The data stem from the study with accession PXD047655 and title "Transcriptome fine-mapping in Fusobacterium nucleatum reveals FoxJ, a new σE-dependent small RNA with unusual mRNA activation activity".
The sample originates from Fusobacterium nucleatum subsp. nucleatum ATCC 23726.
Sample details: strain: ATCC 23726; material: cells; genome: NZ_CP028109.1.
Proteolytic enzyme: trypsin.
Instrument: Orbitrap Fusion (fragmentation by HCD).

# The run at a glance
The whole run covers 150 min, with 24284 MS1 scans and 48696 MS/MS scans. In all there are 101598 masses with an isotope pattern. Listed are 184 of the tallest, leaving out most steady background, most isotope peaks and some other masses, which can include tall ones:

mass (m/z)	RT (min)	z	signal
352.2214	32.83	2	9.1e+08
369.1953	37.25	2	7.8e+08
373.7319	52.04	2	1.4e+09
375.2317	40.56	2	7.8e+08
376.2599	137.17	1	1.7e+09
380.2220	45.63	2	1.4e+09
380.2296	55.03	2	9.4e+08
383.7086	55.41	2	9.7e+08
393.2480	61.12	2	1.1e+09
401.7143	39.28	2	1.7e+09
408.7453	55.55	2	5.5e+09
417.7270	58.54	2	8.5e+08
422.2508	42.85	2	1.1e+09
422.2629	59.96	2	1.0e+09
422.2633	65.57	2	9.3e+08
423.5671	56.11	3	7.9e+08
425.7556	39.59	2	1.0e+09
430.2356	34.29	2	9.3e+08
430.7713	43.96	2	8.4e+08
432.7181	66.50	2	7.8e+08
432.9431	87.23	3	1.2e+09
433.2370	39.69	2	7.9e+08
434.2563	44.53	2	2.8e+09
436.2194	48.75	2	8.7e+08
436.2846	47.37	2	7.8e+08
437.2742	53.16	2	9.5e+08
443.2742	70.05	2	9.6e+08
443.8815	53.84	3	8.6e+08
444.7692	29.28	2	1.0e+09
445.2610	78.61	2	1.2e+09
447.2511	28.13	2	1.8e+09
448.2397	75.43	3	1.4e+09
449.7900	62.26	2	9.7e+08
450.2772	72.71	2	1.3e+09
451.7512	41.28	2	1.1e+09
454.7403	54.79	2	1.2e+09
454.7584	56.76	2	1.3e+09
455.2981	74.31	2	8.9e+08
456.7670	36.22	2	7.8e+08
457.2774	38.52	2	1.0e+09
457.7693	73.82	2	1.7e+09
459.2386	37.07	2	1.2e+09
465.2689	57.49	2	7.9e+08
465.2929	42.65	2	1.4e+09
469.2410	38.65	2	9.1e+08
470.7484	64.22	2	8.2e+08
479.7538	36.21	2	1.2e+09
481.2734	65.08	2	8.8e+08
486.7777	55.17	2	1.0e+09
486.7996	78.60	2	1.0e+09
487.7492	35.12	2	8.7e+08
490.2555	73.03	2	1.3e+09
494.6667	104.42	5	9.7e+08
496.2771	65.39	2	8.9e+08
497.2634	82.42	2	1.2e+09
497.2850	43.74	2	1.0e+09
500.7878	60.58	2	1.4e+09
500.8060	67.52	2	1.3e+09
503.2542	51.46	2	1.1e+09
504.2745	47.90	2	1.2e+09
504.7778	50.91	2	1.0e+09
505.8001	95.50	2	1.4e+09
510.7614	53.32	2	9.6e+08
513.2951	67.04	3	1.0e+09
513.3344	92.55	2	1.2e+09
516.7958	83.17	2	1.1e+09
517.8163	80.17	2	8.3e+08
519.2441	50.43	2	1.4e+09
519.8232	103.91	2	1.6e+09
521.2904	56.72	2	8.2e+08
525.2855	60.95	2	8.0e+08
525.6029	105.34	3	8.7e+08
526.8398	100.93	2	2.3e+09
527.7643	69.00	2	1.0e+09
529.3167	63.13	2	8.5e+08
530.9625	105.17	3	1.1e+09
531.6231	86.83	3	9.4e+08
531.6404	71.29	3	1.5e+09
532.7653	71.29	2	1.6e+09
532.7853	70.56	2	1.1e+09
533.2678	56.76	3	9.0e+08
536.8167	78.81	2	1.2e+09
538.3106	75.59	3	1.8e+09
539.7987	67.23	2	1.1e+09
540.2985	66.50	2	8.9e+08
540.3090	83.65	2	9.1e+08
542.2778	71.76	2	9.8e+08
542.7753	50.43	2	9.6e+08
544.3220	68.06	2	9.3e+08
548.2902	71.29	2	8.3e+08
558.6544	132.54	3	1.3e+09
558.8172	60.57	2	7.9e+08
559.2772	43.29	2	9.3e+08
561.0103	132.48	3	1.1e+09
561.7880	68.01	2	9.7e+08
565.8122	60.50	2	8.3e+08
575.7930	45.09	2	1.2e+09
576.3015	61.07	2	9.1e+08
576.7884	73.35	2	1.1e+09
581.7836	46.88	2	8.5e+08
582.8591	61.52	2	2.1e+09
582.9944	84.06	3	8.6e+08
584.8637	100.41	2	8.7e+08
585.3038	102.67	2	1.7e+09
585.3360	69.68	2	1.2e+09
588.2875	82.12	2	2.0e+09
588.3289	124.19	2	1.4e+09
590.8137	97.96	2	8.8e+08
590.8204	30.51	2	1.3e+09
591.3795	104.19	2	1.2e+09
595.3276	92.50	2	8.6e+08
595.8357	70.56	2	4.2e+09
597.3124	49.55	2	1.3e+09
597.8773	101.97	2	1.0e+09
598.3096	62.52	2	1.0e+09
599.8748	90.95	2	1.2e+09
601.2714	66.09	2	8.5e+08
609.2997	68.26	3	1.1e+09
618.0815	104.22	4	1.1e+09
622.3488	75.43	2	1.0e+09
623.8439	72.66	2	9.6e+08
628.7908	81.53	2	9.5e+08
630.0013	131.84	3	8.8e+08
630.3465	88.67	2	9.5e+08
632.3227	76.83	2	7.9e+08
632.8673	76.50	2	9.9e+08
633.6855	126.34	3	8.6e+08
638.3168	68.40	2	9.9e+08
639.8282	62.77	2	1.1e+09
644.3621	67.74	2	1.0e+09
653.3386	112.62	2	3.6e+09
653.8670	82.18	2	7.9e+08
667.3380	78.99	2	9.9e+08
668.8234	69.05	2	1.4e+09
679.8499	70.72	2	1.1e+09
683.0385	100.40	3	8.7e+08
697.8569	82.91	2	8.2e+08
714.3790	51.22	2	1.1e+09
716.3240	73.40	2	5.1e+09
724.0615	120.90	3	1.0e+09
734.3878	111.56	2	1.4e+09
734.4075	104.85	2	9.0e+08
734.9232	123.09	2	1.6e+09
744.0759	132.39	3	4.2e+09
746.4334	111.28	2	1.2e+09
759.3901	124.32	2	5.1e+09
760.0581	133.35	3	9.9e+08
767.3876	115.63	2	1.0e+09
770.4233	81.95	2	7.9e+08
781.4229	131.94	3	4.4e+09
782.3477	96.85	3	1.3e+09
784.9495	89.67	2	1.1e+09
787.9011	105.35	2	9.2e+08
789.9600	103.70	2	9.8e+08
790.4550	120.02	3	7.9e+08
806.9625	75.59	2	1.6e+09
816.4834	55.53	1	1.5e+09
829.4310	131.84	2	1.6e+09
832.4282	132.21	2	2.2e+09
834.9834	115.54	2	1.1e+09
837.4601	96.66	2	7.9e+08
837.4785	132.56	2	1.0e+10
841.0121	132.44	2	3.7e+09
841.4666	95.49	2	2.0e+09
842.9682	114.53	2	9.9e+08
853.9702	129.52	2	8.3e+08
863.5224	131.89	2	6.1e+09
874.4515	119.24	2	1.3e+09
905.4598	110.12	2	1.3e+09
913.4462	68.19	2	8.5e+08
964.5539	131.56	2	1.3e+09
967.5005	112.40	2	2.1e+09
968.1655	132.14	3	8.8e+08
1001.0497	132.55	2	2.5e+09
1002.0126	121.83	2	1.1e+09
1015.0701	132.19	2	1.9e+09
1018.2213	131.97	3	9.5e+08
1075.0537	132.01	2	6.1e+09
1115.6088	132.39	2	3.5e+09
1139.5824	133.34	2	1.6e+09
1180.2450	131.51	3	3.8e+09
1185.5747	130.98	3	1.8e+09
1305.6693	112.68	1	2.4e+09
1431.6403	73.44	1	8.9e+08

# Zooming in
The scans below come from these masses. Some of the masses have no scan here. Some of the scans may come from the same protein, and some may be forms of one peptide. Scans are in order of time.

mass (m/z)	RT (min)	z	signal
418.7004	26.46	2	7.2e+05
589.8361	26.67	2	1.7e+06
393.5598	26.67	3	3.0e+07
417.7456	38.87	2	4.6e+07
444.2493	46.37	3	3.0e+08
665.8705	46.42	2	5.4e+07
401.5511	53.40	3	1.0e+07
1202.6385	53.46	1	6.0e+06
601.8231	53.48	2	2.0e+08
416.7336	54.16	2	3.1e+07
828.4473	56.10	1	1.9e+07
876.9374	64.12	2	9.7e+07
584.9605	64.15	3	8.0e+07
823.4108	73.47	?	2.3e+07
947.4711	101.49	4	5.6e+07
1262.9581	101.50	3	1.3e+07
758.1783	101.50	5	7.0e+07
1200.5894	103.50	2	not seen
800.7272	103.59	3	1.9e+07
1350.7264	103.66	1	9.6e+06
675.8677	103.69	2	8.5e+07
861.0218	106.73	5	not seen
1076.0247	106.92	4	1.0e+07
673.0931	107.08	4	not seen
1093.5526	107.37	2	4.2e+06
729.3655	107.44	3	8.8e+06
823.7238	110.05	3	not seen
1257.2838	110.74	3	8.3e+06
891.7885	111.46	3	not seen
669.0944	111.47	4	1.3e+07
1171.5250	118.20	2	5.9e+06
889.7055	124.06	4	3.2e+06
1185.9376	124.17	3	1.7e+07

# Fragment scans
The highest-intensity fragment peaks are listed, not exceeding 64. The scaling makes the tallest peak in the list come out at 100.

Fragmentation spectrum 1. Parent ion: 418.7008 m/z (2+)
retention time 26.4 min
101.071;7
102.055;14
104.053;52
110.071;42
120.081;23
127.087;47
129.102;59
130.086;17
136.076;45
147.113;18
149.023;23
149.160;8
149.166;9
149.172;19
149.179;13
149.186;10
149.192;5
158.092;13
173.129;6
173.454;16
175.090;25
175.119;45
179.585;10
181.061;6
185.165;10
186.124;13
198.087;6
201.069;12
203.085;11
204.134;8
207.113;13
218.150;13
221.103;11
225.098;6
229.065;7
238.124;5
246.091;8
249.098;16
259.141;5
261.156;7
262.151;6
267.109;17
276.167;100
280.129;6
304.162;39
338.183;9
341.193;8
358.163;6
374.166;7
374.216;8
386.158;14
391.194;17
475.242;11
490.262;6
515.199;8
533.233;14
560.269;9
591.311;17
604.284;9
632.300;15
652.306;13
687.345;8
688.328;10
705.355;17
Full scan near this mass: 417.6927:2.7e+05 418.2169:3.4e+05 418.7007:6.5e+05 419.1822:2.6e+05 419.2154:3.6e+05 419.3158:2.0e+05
What each peak is: y1 +R (175.119) | y2 +T (276.167) | y3 +N[Deamidated] (391.194) | y4 +V (490.262) | y5 +T (591.311) | y6 +N (705.355) | b2 +MN (246.091) | y1-17 (158.092) | y2-17 (259.141) | y3-17 (374.166) | y6-18 (687.345) | y6-17 (688.328) | b2-17 (229.065) | M immonium (104.053)
Best hit: MNTVN[Deamidated]TR [0.99]

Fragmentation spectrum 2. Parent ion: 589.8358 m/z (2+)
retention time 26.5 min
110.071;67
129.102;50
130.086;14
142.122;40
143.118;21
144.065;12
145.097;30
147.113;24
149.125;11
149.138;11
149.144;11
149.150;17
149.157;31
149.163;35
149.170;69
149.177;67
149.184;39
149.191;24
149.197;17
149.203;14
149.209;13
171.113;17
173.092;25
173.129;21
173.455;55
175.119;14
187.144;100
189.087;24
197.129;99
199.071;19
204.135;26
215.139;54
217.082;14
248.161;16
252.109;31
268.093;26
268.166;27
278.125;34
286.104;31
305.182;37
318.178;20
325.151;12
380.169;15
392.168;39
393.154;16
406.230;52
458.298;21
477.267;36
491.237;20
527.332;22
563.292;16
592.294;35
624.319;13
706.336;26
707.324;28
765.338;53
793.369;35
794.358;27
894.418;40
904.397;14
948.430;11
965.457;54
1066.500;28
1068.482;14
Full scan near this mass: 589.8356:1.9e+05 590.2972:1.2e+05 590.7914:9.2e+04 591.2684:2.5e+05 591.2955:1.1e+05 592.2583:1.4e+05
What each peak is: y1 +K (147.113) | y4 +PTL (458.298) | b2 +HN (252.109) | b3 +Q (380.169) | y1-18 (129.102) | y1-17 (130.086) | H immonium (110.071)
Best hit: HNQVNKPTLK [0.90]
Further peaks fit a co-eluting peptide: ITATSNDATTGK [z=2] - y2 (204.135) | b2 (215.139) | y3 (305.182) | y4 (406.230) | y5 (477.267) | y6 (592.294) | y7 (706.336) | y8 (793.369) | y9 (894.418) | y10 (965.457) | y11 (1066.500)

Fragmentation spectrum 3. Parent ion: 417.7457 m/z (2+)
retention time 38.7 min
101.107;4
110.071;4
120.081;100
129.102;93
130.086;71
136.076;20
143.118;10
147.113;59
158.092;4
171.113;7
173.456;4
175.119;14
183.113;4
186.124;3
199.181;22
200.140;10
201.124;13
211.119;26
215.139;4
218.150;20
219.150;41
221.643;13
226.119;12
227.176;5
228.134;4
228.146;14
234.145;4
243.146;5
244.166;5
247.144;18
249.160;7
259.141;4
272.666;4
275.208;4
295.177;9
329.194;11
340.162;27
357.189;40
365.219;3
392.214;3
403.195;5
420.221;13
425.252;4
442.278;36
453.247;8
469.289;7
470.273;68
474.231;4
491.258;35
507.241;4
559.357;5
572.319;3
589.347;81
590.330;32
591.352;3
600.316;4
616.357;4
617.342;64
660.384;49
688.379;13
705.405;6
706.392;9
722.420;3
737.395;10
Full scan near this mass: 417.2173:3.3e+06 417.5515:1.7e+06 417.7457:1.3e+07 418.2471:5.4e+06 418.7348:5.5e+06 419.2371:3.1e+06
What each peak is: y1 +K (147.113) | y2 +A (218.150) | y3 +F (365.219) | b2 +AR (228.146) | b3 +E (357.189) | b4 +L (470.273) | b5 +F (617.342) | b6 +A (688.379) | y1-18 (129.102) | y1-17 (130.086) | y2-18 (200.140) | y2-17 (201.124) | b2-17 (211.119) | b3-17 (340.162) | b4-17 (453.247) | b5-17 (600.316) | a3 (329.194) | a4 (442.278) | a5 (589.347) | a6 (660.384) | K immonium (101.107) | F immonium (120.081)
Best hit: ARELFAK [0.99]

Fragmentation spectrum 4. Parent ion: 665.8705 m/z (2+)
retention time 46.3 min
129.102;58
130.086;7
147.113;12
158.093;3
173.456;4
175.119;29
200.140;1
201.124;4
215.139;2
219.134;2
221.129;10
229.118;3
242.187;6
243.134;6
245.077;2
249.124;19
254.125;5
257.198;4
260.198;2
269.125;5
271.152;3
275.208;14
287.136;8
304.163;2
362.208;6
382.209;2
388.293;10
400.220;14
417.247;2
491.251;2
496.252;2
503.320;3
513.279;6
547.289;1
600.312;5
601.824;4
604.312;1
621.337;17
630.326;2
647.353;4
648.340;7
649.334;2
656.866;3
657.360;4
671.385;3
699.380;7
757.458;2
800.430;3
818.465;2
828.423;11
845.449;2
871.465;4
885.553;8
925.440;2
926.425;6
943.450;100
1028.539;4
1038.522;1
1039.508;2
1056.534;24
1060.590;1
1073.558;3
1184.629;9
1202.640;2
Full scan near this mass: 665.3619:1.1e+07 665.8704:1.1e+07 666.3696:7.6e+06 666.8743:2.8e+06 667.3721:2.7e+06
What each peak is: y1 +K (147.113) | y2 +K (275.208) | y3 +L (388.293) | y4 +D (503.320) | y7 +SVE (818.465) | y9 +LE (1060.590) | b2 +NR (271.152) | b4 +LE (513.279) | b5 +S (600.312) | b6 +V (699.380) | b7 +E (828.423) | b8 +D (943.450) | b9 +L (1056.534) | b10 +K (1184.629) | y1-18 (129.102) | y1-17 (130.086) | y2-18 (257.198) | b2-17 (254.125) | b4-17 (496.252) | b8-18 (925.440) | b8-17 (926.425) | b9-18 (1038.522) | b9-17 (1039.508) | a6 (671.385) | a7 (800.430) | a9 (1028.539) | prec-18(2+) (656.866) | prec-17(2+) (657.360) | int. VE-28 (201.124) | int. LE-28 (215.139) | int. VE (229.118) | int. LK (242.187) | int. LE (243.134) | int. ED (245.077)
Best hit: NRLESVEDLKK [0.99]

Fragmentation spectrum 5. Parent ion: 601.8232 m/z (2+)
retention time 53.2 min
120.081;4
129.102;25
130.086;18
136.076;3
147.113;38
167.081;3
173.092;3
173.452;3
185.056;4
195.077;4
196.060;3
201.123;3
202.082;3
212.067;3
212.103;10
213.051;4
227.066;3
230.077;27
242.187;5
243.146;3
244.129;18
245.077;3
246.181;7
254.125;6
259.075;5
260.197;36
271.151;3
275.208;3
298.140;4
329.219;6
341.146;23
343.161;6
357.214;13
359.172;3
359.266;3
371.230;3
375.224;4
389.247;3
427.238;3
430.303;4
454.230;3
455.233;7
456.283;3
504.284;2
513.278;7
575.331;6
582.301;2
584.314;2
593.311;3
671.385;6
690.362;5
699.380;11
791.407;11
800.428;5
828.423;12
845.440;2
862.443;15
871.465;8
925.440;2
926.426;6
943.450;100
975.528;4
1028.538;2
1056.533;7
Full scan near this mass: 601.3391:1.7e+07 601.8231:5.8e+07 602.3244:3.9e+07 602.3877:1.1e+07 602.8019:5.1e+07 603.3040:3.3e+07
Compared with scan 4, this peptide measures about 128.09 Da lighter. The peaks in common include that scan's b2, b4, b6, b7, b8, b9 and y1. Shifted by that mass: that scan's y3 to 260.197 (y2 here), y4 to 375.224 (y3 here), y7 to 690.362 (y6 here).
What each peak is: y1 +K (147.113) | y2 +L (260.197) | y3 +D (375.224) | y6 +SVE (690.362) | b2 +NR (271.151) | b4 +LE (513.278) | b6 +SV (699.380) | b7 +E (828.423) | b8 +D (943.450) | b9 +L (1056.533) | y1-18 (129.102) | y1-17 (130.086) | y2-18 (242.187) | y3-18 (357.214) | b2-17 (254.125) | b5-18 (582.301) | b8-18 (925.440) | b8-17 (926.426) | a6 (671.385) | a7 (800.428) | a9 (1028.538) | prec-17(2+) (593.311) | int. ED-18 (227.066) | int. ED (245.077)
Best hit: NRLESVEDLK [0.99]
Further peaks fit a co-eluting peptide: DNLATDWNKK [z=2] - b2 (230.077) | y2 (275.208) | b3 (343.161) | y4 (575.331) | y6 (791.407) | y7 (862.443) | y8 (975.528)

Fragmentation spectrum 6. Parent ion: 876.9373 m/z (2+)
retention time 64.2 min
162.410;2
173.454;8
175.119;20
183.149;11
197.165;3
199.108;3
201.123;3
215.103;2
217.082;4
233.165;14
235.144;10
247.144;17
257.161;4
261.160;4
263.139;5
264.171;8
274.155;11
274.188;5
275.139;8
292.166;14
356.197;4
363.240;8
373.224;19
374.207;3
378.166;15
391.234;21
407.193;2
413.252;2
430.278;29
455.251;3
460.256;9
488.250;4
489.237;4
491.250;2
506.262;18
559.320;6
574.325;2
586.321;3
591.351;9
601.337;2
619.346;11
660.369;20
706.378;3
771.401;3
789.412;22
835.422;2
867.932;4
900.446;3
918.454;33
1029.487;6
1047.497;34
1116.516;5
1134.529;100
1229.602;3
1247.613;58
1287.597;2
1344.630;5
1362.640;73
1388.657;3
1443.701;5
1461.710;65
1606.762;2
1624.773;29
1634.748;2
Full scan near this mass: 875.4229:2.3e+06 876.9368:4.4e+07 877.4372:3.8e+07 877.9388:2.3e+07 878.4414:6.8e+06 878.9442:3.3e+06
What each peak is: y1 +R (175.119) | y2 +V (274.188) | y4 +GV (430.278) | y5 +E (559.320) | y6 +T (660.369) | y7 +E (789.412) | y8 +E (918.454) | y9 +E (1047.497) | y10 +S (1134.529) | y11 +L (1247.613) | y12 +D (1362.640) | y13 +V (1461.710) | y14 +Y (1624.773) | b2 +KY (292.166) | b3 +V (391.234) | b4 +D (506.262) | b5 +L (619.346) | b6 +S (706.378) | b7 +E (835.422) | y2-17 (257.161) | y4-17 (413.252) | y7-18 (771.401) | y8-18 (900.446) | y9-18 (1029.487) | y10-18 (1116.516) | y11-18 (1229.602) | y12-18 (1344.630) | y13-18 (1443.701) | y14-18 (1606.762) | b2-18 (274.155) | b2-17 (275.139) | b3-18 (373.224) | b3-17 (374.207) | b4-18 (488.250) | b4-17 (489.237) | b5-18 (601.337) | a2 (264.171) | a3 (363.240) | a5 (591.351) | prec-18(2+) (867.932) | int. LS (201.123) | int. VD (215.103) | int. SE (217.082) | int. YV-28 (235.144) | int. YV (263.139) | int. YVD (378.166) | int. YVDL (491.250)
Best hit: KYVDLSEEETEGVVR [0.99]

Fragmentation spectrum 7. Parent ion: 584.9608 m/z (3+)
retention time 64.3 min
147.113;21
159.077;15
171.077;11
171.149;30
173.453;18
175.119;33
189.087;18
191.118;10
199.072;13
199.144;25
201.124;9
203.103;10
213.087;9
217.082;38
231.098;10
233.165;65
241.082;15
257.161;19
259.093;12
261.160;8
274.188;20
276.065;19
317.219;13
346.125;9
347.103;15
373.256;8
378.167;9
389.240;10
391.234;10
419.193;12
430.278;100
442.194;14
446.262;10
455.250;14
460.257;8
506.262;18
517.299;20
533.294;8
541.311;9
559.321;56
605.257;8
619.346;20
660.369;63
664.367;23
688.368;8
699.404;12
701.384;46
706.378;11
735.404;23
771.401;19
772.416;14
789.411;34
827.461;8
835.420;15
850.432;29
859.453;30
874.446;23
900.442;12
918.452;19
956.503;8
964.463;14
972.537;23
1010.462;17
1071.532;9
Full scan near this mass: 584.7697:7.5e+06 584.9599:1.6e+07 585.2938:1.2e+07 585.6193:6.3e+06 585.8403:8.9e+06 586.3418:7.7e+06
The same neutral mass as scan 6, at another charge and at about the same time. Shared peaks include scan 6's b7, y1, y2, y4, y5, y6, y7 and y8.
What each peak is: y1 +R (175.119) | y2 +V (274.188) | y3 +V (373.256) | y4 +G (430.278) | y5 +E (559.321) | y6 +T (660.369) | y7 +E (789.411) | y8 +E (918.452) | b3 +KYV (391.234) | b4 +D (506.262) | b5 +L (619.346) | b6 +S (706.378) | b7 +E (835.420) | b8 +E (964.463) | y2-17 (257.161) | y5-18 (541.311) | y7-18 (771.401) | y8-18 (900.442) | b6-18 (688.368) | int. SEE (346.125) | int. YVD (378.167)
Best hit: KYVDLSEEETEGVVR [0.99]
Further peaks fit a co-eluting peptide: VVISAPATGDLK [z=2] - y1 (147.113) | b2 (199.144) | y5 (533.294) | y7 (701.384) | y8 (772.416) | y9 (859.453) | y10 (972.537)

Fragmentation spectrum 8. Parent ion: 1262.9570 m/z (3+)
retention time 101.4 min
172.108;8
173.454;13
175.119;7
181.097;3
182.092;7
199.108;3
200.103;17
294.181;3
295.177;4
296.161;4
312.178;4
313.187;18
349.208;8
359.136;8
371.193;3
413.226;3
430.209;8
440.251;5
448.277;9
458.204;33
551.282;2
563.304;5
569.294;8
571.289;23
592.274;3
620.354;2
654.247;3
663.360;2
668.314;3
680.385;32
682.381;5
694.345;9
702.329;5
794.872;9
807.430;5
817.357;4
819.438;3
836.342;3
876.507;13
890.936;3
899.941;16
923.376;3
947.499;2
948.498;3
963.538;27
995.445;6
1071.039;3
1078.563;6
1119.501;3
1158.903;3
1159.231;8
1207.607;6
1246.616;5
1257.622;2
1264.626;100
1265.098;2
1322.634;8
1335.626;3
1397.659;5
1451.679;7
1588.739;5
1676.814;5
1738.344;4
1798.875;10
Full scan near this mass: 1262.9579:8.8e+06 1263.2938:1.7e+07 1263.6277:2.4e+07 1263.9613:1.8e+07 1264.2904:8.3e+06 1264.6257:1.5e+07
What each peak is: y1 +R (175.119) | y2 +H (312.178) | y3 +T (413.226) | y6 +PGL (680.385) | y8 +PV (876.507) | y9 +S (963.538) | y10 +D (1078.563) | y11 +E (1207.607) | y12 +D (1322.634) | y13 +E (1451.679) | y14 +H (1588.739) | y14(2+) (794.872) | y16 +PL (1798.875) | y16(2+) (899.941) | y31(3+) (1158.903) | b2 +QA (200.103) | b3 +I (313.187) | b32(2+) (1738.344) | y6-17 (663.360) | y16-18(2+) (890.936) | b2-18 (182.092) | b3-18 (295.177) | b3-17 (296.161) | a2 (172.108) | int. PVP (294.181) | int. IQE (371.193) | int. PTIQ (440.251) | int. PTIQE (569.294) | int. PLHED (592.274) | int. PTIQEI (682.381) | y31(3+) M+1 (1159.231)
Best hit: QAIPTIQEIHQSDADLLDPLHEDEDSPVPGLTHR [0.90]

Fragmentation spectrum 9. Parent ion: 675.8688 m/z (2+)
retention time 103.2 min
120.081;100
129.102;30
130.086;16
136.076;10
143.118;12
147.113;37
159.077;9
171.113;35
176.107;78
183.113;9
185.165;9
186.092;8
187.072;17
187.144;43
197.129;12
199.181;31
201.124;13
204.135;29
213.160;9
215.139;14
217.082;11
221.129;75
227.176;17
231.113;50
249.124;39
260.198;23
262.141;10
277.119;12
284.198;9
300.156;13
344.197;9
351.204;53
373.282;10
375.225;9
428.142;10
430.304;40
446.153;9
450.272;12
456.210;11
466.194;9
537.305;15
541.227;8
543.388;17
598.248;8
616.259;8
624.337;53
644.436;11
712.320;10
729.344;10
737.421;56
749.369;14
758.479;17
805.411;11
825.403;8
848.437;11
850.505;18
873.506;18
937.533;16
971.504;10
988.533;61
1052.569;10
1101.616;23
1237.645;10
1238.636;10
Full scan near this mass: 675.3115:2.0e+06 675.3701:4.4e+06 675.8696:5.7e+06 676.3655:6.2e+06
What each peak is: y1 +K (147.113) | y2 +G (204.135) | y3 +F (351.204) | y4 +V (450.272) | y5 +S (537.305) | y6 +S (624.337) | y7 +I (737.421) | y8 +I (850.505) | y9 +S (937.533) | y12 +GEN (1237.645) | b2 +IG (171.113) | b3 +E (300.156) | y1-18 (129.102) | y1-17 (130.086) | a2 (143.118) | F immonium (120.081)
Best hit: IGENSIISSVFGK [0.99]

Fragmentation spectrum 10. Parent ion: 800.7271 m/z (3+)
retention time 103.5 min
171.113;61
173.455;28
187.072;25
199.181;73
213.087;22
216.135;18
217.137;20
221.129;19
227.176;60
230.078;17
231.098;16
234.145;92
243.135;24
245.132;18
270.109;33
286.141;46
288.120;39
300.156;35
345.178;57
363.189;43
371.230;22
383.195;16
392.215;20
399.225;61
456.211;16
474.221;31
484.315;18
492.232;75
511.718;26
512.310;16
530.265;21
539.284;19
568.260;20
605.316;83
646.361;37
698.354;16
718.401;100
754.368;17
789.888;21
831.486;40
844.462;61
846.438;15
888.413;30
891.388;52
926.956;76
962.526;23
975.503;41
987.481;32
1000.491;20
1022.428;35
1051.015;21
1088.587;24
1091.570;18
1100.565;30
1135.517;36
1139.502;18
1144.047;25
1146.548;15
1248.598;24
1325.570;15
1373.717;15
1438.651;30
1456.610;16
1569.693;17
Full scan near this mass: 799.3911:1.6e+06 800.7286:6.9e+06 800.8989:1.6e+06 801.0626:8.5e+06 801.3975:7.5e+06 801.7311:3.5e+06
What each peak is: y2 +SK (234.145) | y3 +E (363.189) | y4 +E (492.232) | y5 +L (605.316) | y6 +L (718.401) | y7 +I (831.486) | y8 +M (962.526) | y9 +E (1091.570) | y15(2+) (926.956) | y16(2+) +F (1000.491) | y17(2+) +T (1051.015) | y19(2+) +GE (1144.047) | b2 +LG (171.113) | b3 +E (300.156) | b10 (1146.548) | b12 +YE (1438.651) | b13 +M (1569.693) | y2-18 (216.135) | y3-18 (345.178) | y4-18 (474.221) | b4-18 (383.195) | b5-18 (530.265) | int. GE (187.072) | int. ET-18 (213.087) | int. MI-28 (217.137) | int. ET (231.098) | int. LE (243.135) | int. MI (245.132) | int. GET-18 (270.109) | int. GET (288.120)
Best hit: LGETFPERDTYEMILLEESK [0.90] / IGETFPERDTYEMILLEESK [0.05]
The sequence fits with Ile and with Leu.
Further peaks fit a co-eluting peptide: IIGDIIMPTPTAVMK [z=2] - b2 (227.176) | b4 (399.225) | b5 (512.310) | y6 (646.361) | y8 (844.462) | y9 (975.503) | y10 (1088.587) | y13 (1373.717)

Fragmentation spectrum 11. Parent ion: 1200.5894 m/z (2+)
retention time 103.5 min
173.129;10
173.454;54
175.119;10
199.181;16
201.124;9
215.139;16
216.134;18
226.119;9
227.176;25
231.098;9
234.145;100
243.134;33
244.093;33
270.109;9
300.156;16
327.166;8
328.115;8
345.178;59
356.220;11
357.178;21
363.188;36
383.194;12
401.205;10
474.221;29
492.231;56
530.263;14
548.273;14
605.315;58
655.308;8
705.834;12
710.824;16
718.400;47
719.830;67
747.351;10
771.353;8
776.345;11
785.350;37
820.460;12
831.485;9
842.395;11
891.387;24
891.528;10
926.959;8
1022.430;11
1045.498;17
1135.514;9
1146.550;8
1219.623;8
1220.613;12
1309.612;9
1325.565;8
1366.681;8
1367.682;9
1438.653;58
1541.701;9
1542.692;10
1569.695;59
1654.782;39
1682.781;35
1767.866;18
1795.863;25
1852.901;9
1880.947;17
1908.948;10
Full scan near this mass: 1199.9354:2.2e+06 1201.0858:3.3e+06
Same neutral mass as scan 10, at another charge and at about the same time. Recurring here: that scan's b13, y2, y3, y4, y5, y6, y7 and y15(2+).
What each peak is: y2 +SK (234.145) | y3 +E (363.188) | y4 +E (492.231) | y5 +L (605.315) | y6 +L (718.400) | y7 +I (831.485) | y15 (1852.901) | y15(2+) (926.959) | b3 +LGE (300.156) | b4 +T (401.205) | b5 +F (548.273) | b9 (1045.498) | b10 +T (1146.550) | b11 +Y (1309.612) | b11(2+) (655.308) | b12 +E (1438.653) | b12(2+) (719.830) | b13 +M (1569.695) | b13(2+) (785.350) | b14 +I (1682.781) | b15 +L (1795.863) | b16 +L (1908.948) | y2-18 (216.134) | y3-18 (345.178) | y4-18 (474.221) | b4-18 (383.194) | b5-18 (530.263) | b12-18(2+) (710.824) | b13-18(2+) (776.345) | a13 (1541.701) | a14 (1654.782) | a15 (1767.866) | a16 (1880.947) | int. IL-28 (199.181) | int. LE-28 (215.139) | int. IL (227.176) | int. ET (231.098) | int. LE (243.134) | int. LLE (356.220) | a13 M+1 (1542.692)
Best hit: LGETFPERDTYEMILLEESK [0.90] / IGETFPERDTYEMILLEESK [0.05]
The sequence fits with Ile and with Leu.

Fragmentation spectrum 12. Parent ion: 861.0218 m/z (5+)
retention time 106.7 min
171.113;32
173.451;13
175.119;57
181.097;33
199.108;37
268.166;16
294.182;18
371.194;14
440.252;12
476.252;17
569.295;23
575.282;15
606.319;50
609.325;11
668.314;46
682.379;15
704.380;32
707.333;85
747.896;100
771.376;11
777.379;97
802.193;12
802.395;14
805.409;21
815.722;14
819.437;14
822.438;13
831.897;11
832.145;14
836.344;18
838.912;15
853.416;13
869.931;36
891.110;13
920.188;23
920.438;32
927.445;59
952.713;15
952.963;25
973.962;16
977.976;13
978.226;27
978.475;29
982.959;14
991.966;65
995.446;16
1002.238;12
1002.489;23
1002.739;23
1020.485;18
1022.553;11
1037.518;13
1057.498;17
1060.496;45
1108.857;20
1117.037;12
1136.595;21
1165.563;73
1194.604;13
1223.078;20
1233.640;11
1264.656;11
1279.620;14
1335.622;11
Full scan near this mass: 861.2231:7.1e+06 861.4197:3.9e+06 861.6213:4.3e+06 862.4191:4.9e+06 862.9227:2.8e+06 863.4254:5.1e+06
What each peak is: y1 +R (175.119) | y10(2+) (606.319) | y12(2+) +PV (704.380) | y13(2+) +S (747.896) | y14(2+) +D (805.409) | y15(2+) +E (869.931) | y16(2+) +D (927.445) | y17(2+) +E (991.966) | y18(2+) +H (1060.496) | y18(3+) (707.333) | y19(2+) +L (1117.037) | y20(2+) +P (1165.563) | y20(3+) (777.379) | y21(2+) +D (1223.078) | y21(3+) (815.722) | y22(2+) +L (1279.620) | y22(3+) (853.416) | y23(3+) +L (891.110) | y27(3+) (1020.485) | y29(3+) +HQ (1108.857) | y10-17 (1194.604) | y17-18(2+) (982.959) | b5-18 (476.252) | b18-17(2+) (977.976) | a3 (268.166) | int. GL (171.113) | int. PT-18 (181.097) | int. PT (199.108) | int. PVP (294.182) | int. IQE (371.194) | int. PTIQ (440.252) | int. PTIQE (569.295) | int. PTIQEI (682.379) | b18-17(2+) M+1 (978.475)
Best hit: [Gln->pyro-Glu]-QAIPTIQEIHQSDADLLDPLHEDEDSPVPGLTHRYPDR [0.90]

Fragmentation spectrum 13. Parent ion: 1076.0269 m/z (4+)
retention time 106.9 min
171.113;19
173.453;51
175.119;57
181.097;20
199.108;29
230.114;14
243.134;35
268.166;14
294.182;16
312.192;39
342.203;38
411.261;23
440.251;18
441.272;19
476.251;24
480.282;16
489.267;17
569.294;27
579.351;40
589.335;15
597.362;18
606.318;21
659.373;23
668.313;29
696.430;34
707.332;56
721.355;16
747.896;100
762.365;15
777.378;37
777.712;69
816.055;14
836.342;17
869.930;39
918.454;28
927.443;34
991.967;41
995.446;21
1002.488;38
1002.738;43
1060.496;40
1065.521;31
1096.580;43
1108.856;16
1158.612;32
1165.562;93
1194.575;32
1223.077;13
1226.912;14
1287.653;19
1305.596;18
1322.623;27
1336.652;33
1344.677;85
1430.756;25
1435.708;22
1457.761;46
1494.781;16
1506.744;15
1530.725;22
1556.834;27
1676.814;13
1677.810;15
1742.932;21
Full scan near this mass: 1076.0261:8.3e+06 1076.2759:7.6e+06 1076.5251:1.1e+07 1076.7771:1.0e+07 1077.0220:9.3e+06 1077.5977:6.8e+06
Same neutral mass as scan 12, at another charge and at about the same time. Shared peaks include scan 12's y16(2+), y17(2+), y18(2+), y18(3+), y20(2+), y20(3+), y21(2+) and y29(3+).
What each peak is: y1 +R (175.119) | y10(2+) (606.318) | y13 +SPV (1494.781) | y13(2+) (747.896) | y15(2+) +ED (869.930) | y16(2+) +D (927.443) | y17(2+) +E (991.967) | y18(2+) +H (1060.496) | y18(3+) (707.332) | y20(2+) +PL (1165.562) | y20(3+) (777.378) | y21(2+) +D (1223.077) | y29(3+) (1108.856) | b5-18 (476.251) | b6-18 (589.335) | b10-18 (1096.580) | a3 (268.166) | int. PVP (294.182) | int. IPT (312.192) | int. DLL (342.203) | int. PTIQ (440.251) | int. PTIQE (569.294) | y20(3+) M+1 (777.712)
Best hit: [Gln->pyro-Glu]-QAIPTIQEIHQSDADLLDPLHEDEDSPVPGLTHRYPDR [0.90]
Further peaks fit a co-eluting peptide: SLGMEEALQEFGVQDGDTVK [z=2] - y7 (762.365) | y9 (918.454) | y10 (1065.521) | y12 (1322.623) | y13 (1435.708) | y14 (1506.744)

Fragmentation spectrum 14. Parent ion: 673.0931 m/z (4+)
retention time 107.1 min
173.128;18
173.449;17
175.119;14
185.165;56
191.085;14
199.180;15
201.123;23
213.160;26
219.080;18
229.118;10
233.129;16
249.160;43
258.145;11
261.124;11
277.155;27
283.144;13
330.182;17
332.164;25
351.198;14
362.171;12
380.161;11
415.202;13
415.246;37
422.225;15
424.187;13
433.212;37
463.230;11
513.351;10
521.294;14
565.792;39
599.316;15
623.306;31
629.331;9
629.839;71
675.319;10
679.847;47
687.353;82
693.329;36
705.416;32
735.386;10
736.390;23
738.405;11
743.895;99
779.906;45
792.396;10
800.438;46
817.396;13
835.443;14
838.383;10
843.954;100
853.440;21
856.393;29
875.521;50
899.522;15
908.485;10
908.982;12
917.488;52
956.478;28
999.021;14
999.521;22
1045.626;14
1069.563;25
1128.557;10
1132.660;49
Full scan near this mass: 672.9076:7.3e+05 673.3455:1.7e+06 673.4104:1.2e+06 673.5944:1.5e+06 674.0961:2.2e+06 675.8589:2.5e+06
What each peak is: y4 (513.351) | y6(2+) +RC[Carbamidomethyl] (415.246) | y10(2+) (629.839) | y11(2+) +D (687.353) | y12(2+) +I (743.895) | y13(2+) +L (800.438) | y14(2+) +S (843.954) | y15(2+) +F (917.488) | y16(2+) +Y (999.021) | b2 +M[Oxidation]A (219.080) | b3 +I (332.164) | b4 +T (433.212) | b6 +PY (693.329) | b7 +Y (856.393) | y9-17 (1128.557) | y12-17(2+) (735.386) | y14-17(2+) (835.443) | y15-18(2+) (908.485) | y15-17(2+) (908.982) | b4-18 (415.202) | b6-64 (629.331) | b6-18 (675.319) | b7-64 (792.396) | b7-18 (838.383) | a2 (191.085) | int. SL-28 (173.128) | int. SL (201.123) | int. ID (229.118) | int. PY-28 (233.129) | int. PY (261.124) | int. TPY (362.171) | int. PYY (424.187) | y16(2+) M+1 (999.521)
Best hit: M[Oxidation]AITPYYFSLIDLNSDRC[Carbamidomethyl]PIRK [0.99]
Further peaks fit a co-eluting peptide: VLSGLGIAIVSTSK [z=2] - b2 (213.160) | y4 (422.225) | y5 (521.294) | y7 (705.416) | y9 (875.521) | y11 (1045.626) | y12 (1132.660)

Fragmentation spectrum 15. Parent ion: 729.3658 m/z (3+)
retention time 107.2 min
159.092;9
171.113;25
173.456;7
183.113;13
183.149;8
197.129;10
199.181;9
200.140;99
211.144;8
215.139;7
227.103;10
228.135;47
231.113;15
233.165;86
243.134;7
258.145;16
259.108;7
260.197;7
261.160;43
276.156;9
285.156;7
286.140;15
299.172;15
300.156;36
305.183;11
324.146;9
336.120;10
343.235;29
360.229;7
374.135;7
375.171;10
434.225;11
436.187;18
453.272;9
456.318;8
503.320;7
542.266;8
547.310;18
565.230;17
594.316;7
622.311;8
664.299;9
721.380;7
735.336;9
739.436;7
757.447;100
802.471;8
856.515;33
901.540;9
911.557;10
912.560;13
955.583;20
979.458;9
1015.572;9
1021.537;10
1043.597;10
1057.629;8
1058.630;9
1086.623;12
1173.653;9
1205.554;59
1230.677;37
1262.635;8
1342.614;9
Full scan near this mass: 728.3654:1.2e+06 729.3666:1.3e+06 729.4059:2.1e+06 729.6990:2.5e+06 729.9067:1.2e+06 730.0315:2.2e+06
What each peak is: y2 +EK (276.156) | y3 +C[Carbamidomethyl] (436.187) | y4 +E (565.230) | y5 +V (664.299) | y6 +A (735.336) | y8 +ML (979.458) | y10 +PE (1205.554) | y11 +H (1342.614) | b2 +FL (261.160) | b3 +V (360.229) | y2-18 (258.145) | a2 (233.165) | int. AVQ (299.172) | int. AVE (300.156) | int. PEMLA (542.266) | W immonium (159.092)
Best hit: FLVAVQWHPEMLAVEC[Carbamidomethyl]EK [0.99]
Further peaks fit a co-eluting peptide: NIGSMVVPILEGTK [z=2] - b2 (228.135) | b3 (285.156) | y3 (305.183) | y4 (434.225) | y5 (547.310) | y7 (757.447) | y8 (856.515) | y9 (955.583) | y10 (1086.623) | y11 (1173.653) | y12 (1230.677)

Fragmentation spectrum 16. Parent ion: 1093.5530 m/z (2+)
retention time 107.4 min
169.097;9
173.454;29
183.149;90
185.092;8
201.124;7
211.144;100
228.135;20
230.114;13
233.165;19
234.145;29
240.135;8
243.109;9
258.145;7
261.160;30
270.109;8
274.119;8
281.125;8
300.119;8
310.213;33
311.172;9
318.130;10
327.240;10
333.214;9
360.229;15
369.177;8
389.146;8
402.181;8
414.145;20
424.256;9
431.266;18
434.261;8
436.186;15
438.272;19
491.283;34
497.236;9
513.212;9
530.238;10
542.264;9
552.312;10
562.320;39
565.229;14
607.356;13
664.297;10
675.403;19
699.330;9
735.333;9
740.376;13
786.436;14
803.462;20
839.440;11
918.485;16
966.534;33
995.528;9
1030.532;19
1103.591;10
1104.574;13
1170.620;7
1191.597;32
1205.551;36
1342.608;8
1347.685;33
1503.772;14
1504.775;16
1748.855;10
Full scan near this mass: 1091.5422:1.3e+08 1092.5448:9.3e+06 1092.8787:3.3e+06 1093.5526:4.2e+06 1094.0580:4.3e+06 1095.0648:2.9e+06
Same neutral mass as scan 15, at another charge and at about the same time. The peaks in common include that scan's b2, b3, y3, y4, y5, y6, y10 and y11.
What each peak is: y3 +C[Carbamidomethyl]EK (436.186) | y4 +E (565.229) | y5 +V (664.297) | y6 +A (735.333) | y10 (1205.551) | y11 +H (1342.608) | b2 +FL (261.160) | b3 +V (360.229) | b4 +A (431.266) | y2-18 (258.145) | b13-18 (1504.775) | a2 (233.165)
Best hit: FLVAVQWHPEMLAVEC[Carbamidomethyl]EK [0.90]

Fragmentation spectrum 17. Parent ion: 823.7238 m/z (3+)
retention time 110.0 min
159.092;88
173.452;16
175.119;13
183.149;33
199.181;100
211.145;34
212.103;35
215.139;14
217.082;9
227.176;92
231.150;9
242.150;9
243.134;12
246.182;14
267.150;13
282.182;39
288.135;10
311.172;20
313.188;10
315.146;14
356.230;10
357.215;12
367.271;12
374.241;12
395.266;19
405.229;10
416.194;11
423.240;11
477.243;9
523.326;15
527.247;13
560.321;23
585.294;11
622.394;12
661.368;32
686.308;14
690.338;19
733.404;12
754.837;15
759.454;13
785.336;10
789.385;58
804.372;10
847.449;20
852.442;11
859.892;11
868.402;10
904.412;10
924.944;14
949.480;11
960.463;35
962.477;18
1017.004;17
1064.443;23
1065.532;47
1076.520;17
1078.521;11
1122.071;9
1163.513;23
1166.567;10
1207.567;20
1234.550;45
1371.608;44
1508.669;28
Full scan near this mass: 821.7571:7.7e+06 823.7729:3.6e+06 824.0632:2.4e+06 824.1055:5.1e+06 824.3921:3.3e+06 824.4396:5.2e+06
What each peak is: y2 +VK (246.182) | y3 +Q (374.241) | y4 +W (560.321) | y5 +T (661.368) | y6 +W (847.449) | y7 +D (962.477) | y8 +N (1076.520) | b3 +KFF (423.240) | b6 +PNV (733.404) | b8 +TD (949.480) | b9 +E (1078.521) | b10 +E (1207.567) | y3-18 (356.230) | y3-17 (357.215) | b3-18 (405.229) | int. PNV (311.172) | int. TWQ (416.194) | int. PNVTD (527.247) | W immonium (159.092)
Best hit: KFFPNVTDEEWNDWTWQVK [0.99]

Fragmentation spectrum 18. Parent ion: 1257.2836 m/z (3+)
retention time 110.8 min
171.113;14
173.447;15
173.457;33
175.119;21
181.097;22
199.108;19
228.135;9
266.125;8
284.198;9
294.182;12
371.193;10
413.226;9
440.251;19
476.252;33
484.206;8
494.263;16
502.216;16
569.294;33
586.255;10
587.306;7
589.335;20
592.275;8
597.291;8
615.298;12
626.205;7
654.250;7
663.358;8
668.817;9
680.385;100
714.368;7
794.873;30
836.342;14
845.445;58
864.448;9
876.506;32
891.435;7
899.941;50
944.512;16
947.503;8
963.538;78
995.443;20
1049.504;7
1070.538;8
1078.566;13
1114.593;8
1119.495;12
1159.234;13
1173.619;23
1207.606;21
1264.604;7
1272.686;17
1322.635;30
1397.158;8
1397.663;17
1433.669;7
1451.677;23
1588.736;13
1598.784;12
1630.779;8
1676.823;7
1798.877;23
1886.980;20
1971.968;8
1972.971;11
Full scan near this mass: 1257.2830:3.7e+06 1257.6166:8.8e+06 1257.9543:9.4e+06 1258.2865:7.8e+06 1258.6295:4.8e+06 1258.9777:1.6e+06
Against scan 8, this peptide measures about 17.02 Da lighter. Shared peaks include that scan's y10, y11, y12, y13, y14, y14(2+), y16 and y16(2+).
What each peak is: y1 +R (175.119) | y3 +TH (413.226) | y6 +PGL (680.385) | y8 +PV (876.506) | y9 +S (963.538) | y10 +D (1078.566) | y11 +E (1207.606) | y12 +D (1322.635) | y13 +E (1451.677) | y14 +H (1588.736) | y14(2+) (794.873) | y16 +PL (1798.877) | y16(2+) (899.941) | y19(2+) +LLD (1070.538) | y23(2+) (1264.604) | y25(2+) +HQ (1397.158) | b5 (494.263) | b8 +IQE (864.448) | b10 +IH (1114.593) | b15 (1630.779) | b18 +LLD (1971.968) | y6-17 (663.358) | y13-18 (1433.669) | y16-17(2+) (891.435) | b5-18 (476.252) | b6-18 (589.335) | int. GL (171.113) | int. PT-18 (181.097) | int. PT (199.108) | int. HQ (266.125) | int. PVP (294.182) | int. IQE (371.193) | int. PTIQ (440.251) | int. PTIQE (569.294) | int. PLHED (592.275) | y25(2+) M+1 (1397.663) | b18 M+1 (1972.971)
Best hit: [Gln->pyro-Glu]-QAIPTIQEIHQSDADLLDPLHEDEDSPVPGLTHR [0.99]

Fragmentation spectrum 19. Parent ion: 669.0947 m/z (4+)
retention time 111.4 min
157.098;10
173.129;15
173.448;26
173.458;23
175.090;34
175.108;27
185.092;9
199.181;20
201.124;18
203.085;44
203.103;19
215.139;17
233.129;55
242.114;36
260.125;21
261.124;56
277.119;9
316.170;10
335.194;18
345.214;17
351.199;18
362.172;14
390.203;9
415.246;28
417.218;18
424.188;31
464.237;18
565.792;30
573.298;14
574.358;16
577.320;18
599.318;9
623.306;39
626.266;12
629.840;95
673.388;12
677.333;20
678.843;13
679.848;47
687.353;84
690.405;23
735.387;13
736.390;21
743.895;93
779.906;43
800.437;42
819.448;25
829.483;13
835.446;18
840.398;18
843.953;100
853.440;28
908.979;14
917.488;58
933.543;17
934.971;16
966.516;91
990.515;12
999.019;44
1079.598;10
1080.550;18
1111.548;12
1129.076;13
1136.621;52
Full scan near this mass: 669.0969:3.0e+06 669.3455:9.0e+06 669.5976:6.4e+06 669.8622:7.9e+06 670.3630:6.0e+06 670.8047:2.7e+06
Compared with scan 14, this peptide measures about 15.99 Da lighter. The peaks in common include that scan's y6(2+), y10(2+), y11(2+), y12(2+), y13(2+), y14(2+), y15(2+) and y16(2+). Moved by the same mass: scan 14's b2 to 203.085, b3 to 316.170, b4 to 417.218, b6 to 677.333, b7 to 840.398.
What each peak is: y5 (673.388) | y6 +R (829.483) | y6(2+) (415.246) | y9(2+) +NSD (573.298) | y10(2+) +L (629.840) | y11(2+) +D (687.353) | y12(2+) +I (743.895) | y13(2+) +L (800.437) | y14(2+) +S (843.953) | y15(2+) +F (917.488) | y16(2+) +Y (999.019) | y17(2+) +Y (1080.550) | y18(2+) +P (1129.076) | b2 +MA (203.085) | b3 +I (316.170) | b4 +T (417.218) | b6 +PY (677.333) | b7 +Y (840.398) | y11-17(2+) (678.843) | y12-17(2+) (735.387) | y14-17(2+) (835.446) | y15-17(2+) (908.979) | y16-17(2+) (990.515) | a2 (175.090) | int. SL-28 (173.129) | int. SL (201.124) | int. IT (215.139) | int. PY-28 (233.129) | int. PY (261.124) | int. TPY (362.172) | int. PYY (424.188)
Best hit: MAITPYYFSLIDLNSDRC[Carbamidomethyl]PIRK [0.99]
Further peaks fit a co-eluting peptide: TTGIFELLETSK [z=2] - b2 (203.103) | b3 (260.125) | y3 (335.194) | y4 (464.237) | y5 (577.320) | y6 (690.405) | y7 (819.448) | y8 (966.516) | y9 (1079.598) | y10 (1136.621)

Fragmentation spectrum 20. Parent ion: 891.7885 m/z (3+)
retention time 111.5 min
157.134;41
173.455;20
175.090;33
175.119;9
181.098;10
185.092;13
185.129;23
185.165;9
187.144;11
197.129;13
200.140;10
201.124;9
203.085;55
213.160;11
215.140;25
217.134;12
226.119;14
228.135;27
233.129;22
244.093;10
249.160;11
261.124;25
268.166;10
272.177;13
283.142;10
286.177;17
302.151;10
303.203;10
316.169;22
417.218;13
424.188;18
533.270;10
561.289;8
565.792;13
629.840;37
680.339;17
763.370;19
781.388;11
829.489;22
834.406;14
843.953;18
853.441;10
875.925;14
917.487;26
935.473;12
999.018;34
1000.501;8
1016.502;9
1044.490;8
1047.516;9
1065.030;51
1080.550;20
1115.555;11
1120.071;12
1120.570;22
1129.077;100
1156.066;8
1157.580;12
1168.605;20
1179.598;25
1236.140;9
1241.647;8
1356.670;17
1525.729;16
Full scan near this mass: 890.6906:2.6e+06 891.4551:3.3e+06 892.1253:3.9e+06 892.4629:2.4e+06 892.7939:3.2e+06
The same neutral mass as scan 19, in a different charge state and at about the same time. Shared peaks include that scan's b4, y6, y10(2+), y14(2+), y15(2+), y16(2+), y17(2+) and y18(2+).
What each peak is: y6 (829.489) | y10(2+) (629.840) | y14(2+) (843.953) | y15(2+) +F (917.487) | y16(2+) +Y (999.018) | y17(2+) +Y (1080.550) | y18(2+) +P (1129.077) | y19(2+) +T (1179.598) | y20(2+) +I (1236.140) | b2 +MA (203.085) | b3 +I (316.169) | b4 +T (417.218) | y3-17(2+) (200.140) | y10-17 (1241.647) | y11-17 (1356.670) | y18-18(2+) (1120.071) | y18-17(2+) (1120.570) | a2 (175.090) | int. AI-28 (157.134) | int. AI (185.129) | int. IT-28 (187.144) | int. IT-18 (197.129) | int. SL (201.124) | int. IT (215.140) | int. LN (228.135) | int. PY-28 (233.129) | int. PY (261.124) | int. AIT-18 (268.166) | int. AIT (286.177) | int. PYY (424.188)
Best hit: MAITPYYFSLIDLNSDRC[Carbamidomethyl]PIRK [0.90]

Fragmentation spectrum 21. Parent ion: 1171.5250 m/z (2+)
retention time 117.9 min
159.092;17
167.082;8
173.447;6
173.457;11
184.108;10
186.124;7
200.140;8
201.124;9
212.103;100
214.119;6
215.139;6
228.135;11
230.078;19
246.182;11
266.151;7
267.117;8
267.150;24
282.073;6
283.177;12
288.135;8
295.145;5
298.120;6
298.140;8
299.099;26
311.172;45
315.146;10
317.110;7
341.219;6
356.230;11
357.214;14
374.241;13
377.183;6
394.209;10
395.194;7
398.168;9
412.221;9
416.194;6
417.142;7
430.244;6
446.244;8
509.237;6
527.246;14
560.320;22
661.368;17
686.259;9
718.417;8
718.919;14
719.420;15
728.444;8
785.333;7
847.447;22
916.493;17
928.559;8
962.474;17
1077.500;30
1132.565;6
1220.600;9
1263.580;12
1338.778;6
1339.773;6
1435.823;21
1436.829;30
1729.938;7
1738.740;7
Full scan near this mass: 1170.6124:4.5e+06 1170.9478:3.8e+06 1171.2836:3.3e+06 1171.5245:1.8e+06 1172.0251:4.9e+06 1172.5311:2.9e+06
Relative to scan 17, this peptide measures about 127.11 Da lighter. Recurring here: scan 17's y2, y3, y4, y5, y6 and y7.
What each peak is: y2 +VK (246.182) | y3 +Q (374.241) | y4 +W (560.320) | y5 +T (661.368) | y6 +W (847.447) | y7 +D (962.474) | y8 +N[Deamidated] (1077.500) | y9 +W (1263.580) | b2 +FF (295.145) | y3-18 (356.230) | y3-17 (357.214) | a2 (267.150) | int. PNV (311.172) | int. PNVT (412.221) | int. TWQ (416.194) | int. WN[Deamidated]D (417.142) | int. PNVTD (527.246) | W immonium (159.092)
Best hit: FFPNVTDEEWN[Deamidated]DWTWQVK [0.99]

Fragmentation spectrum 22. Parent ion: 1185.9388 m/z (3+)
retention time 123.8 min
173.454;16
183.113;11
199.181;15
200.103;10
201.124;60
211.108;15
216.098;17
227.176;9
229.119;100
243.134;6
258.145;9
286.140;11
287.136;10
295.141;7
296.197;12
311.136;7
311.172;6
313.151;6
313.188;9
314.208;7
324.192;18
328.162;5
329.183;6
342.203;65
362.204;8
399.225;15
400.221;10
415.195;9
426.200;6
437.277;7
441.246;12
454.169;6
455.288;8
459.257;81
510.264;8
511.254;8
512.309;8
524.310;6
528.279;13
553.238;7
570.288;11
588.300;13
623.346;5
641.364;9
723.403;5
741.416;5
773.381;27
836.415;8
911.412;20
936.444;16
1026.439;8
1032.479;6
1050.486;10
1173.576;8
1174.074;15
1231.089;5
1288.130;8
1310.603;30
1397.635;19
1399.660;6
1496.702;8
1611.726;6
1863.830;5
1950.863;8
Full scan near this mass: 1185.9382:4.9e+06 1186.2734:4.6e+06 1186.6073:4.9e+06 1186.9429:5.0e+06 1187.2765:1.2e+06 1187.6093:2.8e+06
What each peak is: y3 +SQK (362.204) | y4 +P (459.257) | y5 +E (588.300) | y7 +GQ (773.381) | y8 +Y (936.444) | y9 +N (1050.486) | y11 +PY (1310.603) | y12 +S (1397.635) | y13 +V (1496.702) | y14 +D (1611.726) | y22(2+) (1173.576) | y23(2+) +D (1231.089) | b2 +EV (229.119) | b3 +I (342.203) | b4 +I (455.288) | b7 +SQA (741.416) | y2-17 (258.145) | y4-18 (441.246) | y5-18 (570.288) | y5-17(2+) (286.140) | y9-18 (1032.479) | b2-18 (211.108) | b3-18 (324.192) | b4-18 (437.277) | b5-18 (524.310) | b7-18 (723.403) | a2 (201.124) | a3 (314.208) | int. II-28 (199.181) | int. QA (200.103) | int. SQ (216.098) | int. II (227.176) | int. SQA (287.136) | int. PSQ-18 (295.141) | int. ISQ-18 (311.172) | int. PSQ (313.151) | int. AQL (313.188) | int. QAQ (328.162) | int. ISQ (329.183) | int. LIDG (399.225) | int. ISQA (400.221) | int. SQAQ (415.195) | y22(2+) M+1 (1174.074)
Best hit: EVIISQAQLIDGLILSGGHDVSPYNYGQEPSQK [0.99]

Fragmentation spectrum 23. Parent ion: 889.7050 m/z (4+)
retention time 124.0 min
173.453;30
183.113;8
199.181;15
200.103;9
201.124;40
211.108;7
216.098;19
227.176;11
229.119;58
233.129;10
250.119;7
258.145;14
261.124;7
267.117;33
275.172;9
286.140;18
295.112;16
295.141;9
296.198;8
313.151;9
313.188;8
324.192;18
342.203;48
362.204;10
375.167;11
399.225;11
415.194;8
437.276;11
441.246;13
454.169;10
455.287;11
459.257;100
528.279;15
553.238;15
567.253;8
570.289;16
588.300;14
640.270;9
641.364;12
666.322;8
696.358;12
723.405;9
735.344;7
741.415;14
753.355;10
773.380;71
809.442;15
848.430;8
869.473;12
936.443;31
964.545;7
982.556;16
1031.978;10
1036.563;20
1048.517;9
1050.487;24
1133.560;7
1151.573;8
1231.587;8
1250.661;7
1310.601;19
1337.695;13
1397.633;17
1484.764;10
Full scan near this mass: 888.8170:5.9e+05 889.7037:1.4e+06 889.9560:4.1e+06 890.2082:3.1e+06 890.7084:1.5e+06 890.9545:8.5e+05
The same neutral mass as scan 22, in a different charge state and at about the same time. Shared peaks include that scan's y3, y4, y5, y7, y8, y9, y11 and y12.
What each peak is: y2 +QK (275.172) | y3 +S (362.204) | y4 +P (459.257) | y5 +E (588.300) | y7 +GQ (773.380) | y8 +Y (936.443) | y9 +N (1050.487) | y11 +PY (1310.601) | y12 +S (1397.633) | y19(2+) (1031.978) | b2 +EV (229.119) | b3 +I (342.203) | b4 +I (455.287) | b7 +SQA (741.415) | b8 +Q (869.473) | b9 +L (982.556) | b28(2+) (1484.764) | y2-17 (258.145) | y4-18 (441.246) | y5-18 (570.289) | y5-17(2+) (286.140) | b2-18 (211.108) | b3-18 (324.192) | b4-18 (437.276) | b7-18 (723.405) | b9-18 (964.545) | b12-17 (1250.661) | a2 (201.124) | int. II-28 (199.181) | int. QA (200.103) | int. SQ (216.098) | int. II (227.176) | int. PY-28 (233.129) | int. PY (261.124) | int. PSQ-18 (295.141) | int. PSQ (313.151) | int. AQL (313.188) | int. PYN (375.167) | int. LIDG (399.225) | int. SQAQ (415.194)
Best hit: EVIISQAQLIDGLILSGGHDVSPYNYGQEPSQK [0.99]

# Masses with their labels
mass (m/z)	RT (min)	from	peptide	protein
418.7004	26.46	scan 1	MNTVN[Deamidated]TR	kamA
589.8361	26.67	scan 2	HNQVNKPTLK	Peptidase C26 (D5REA4)
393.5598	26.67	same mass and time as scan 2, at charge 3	HNQVNKPTLK	Peptidase C26 (D5REA4)
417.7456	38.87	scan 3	ARELFAK	Peptidase C26 (D5REA4)
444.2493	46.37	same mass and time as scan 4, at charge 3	NRLESVEDLKK	kamA
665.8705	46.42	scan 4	NRLESVEDLKK	kamA
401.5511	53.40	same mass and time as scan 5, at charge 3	NRLESVEDLK	kamA
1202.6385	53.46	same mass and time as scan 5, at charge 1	NRLESVEDLK	kamA
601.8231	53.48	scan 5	NRLESVEDLK	kamA
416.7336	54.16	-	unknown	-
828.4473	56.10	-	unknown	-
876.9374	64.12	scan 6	KYVDLSEEETEGVVR	kamA
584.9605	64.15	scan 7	KYVDLSEEETEGVVR	kamA
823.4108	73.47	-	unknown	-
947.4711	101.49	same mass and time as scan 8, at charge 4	QAIPTIQEIHQSDADLLDPLHEDEDSPVPGLTHR	kamA
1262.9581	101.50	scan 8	QAIPTIQEIHQSDADLLDPLHEDEDSPVPGLTHR	kamA
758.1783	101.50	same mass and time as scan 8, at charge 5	QAIPTIQEIHQSDADLLDPLHEDEDSPVPGLTHR	kamA
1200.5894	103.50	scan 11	LGETFPERDTYEMILLEESK	Peptidase C26 (D5REA4)
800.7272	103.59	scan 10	LGETFPERDTYEMILLEESK	Peptidase C26 (D5REA4)
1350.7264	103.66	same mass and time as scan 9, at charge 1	IGENSIISSVFGK	Peptidase C26 (D5REA4)
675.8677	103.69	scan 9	IGENSIISSVFGK	Peptidase C26 (D5REA4)
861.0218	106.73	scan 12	[Gln->pyro-Glu]-QAIPTIQEIHQSDADLLDPLHEDEDSPVPGLTHRYPDR	kamA
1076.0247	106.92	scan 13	[Gln->pyro-Glu]-QAIPTIQEIHQSDADLLDPLHEDEDSPVPGLTHRYPDR	kamA
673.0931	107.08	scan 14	M[Oxidation]AITPYYFSLIDLNSDRC[Carbamidomethyl]PIRK	kamA
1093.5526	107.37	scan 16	FLVAVQWHPEMLAVEC[Carbamidomethyl]EK	Peptidase C26 (D5REA4)
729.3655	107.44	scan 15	FLVAVQWHPEMLAVEC[Carbamidomethyl]EK	Peptidase C26 (D5REA4)
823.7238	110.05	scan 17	KFFPNVTDEEWNDWTWQVK	kamA
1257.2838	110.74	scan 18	[Gln->pyro-Glu]-QAIPTIQEIHQSDADLLDPLHEDEDSPVPGLTHR	kamA
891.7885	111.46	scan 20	MAITPYYFSLIDLNSDRC[Carbamidomethyl]PIRK	kamA
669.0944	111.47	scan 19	MAITPYYFSLIDLNSDRC[Carbamidomethyl]PIRK	kamA
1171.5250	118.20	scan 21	FFPNVTDEEWN[Deamidated]DWTWQVK	kamA
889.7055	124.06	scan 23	EVIISQAQLIDGLILSGGHDVSPYNYGQEPSQK	Peptidase C26 (D5REA4)
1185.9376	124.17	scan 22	EVIISQAQLIDGLILSGGHDVSPYNYGQEPSQK	Peptidase C26 (D5REA4)

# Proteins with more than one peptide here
- Scans 1, 4, 5, 6, 7, 8, 12, 13, 14, 17, 18, 19, 20 and 21: 9 peptides of L-lysine 2,3-aminomutase (kamA, Q8RHX4). These scans cover residues 1-7, 9-52 and 59-118 of its 425 residues.
- Scans 2, 3, 9, 10, 11, 15, 16, 22 and 23: 6 peptides of Peptidase C26 (HMPREF0397_1539, D5REA4). These scans cover residues 54-106, 144-153, 159-171 and 211-235 of its 243 residues.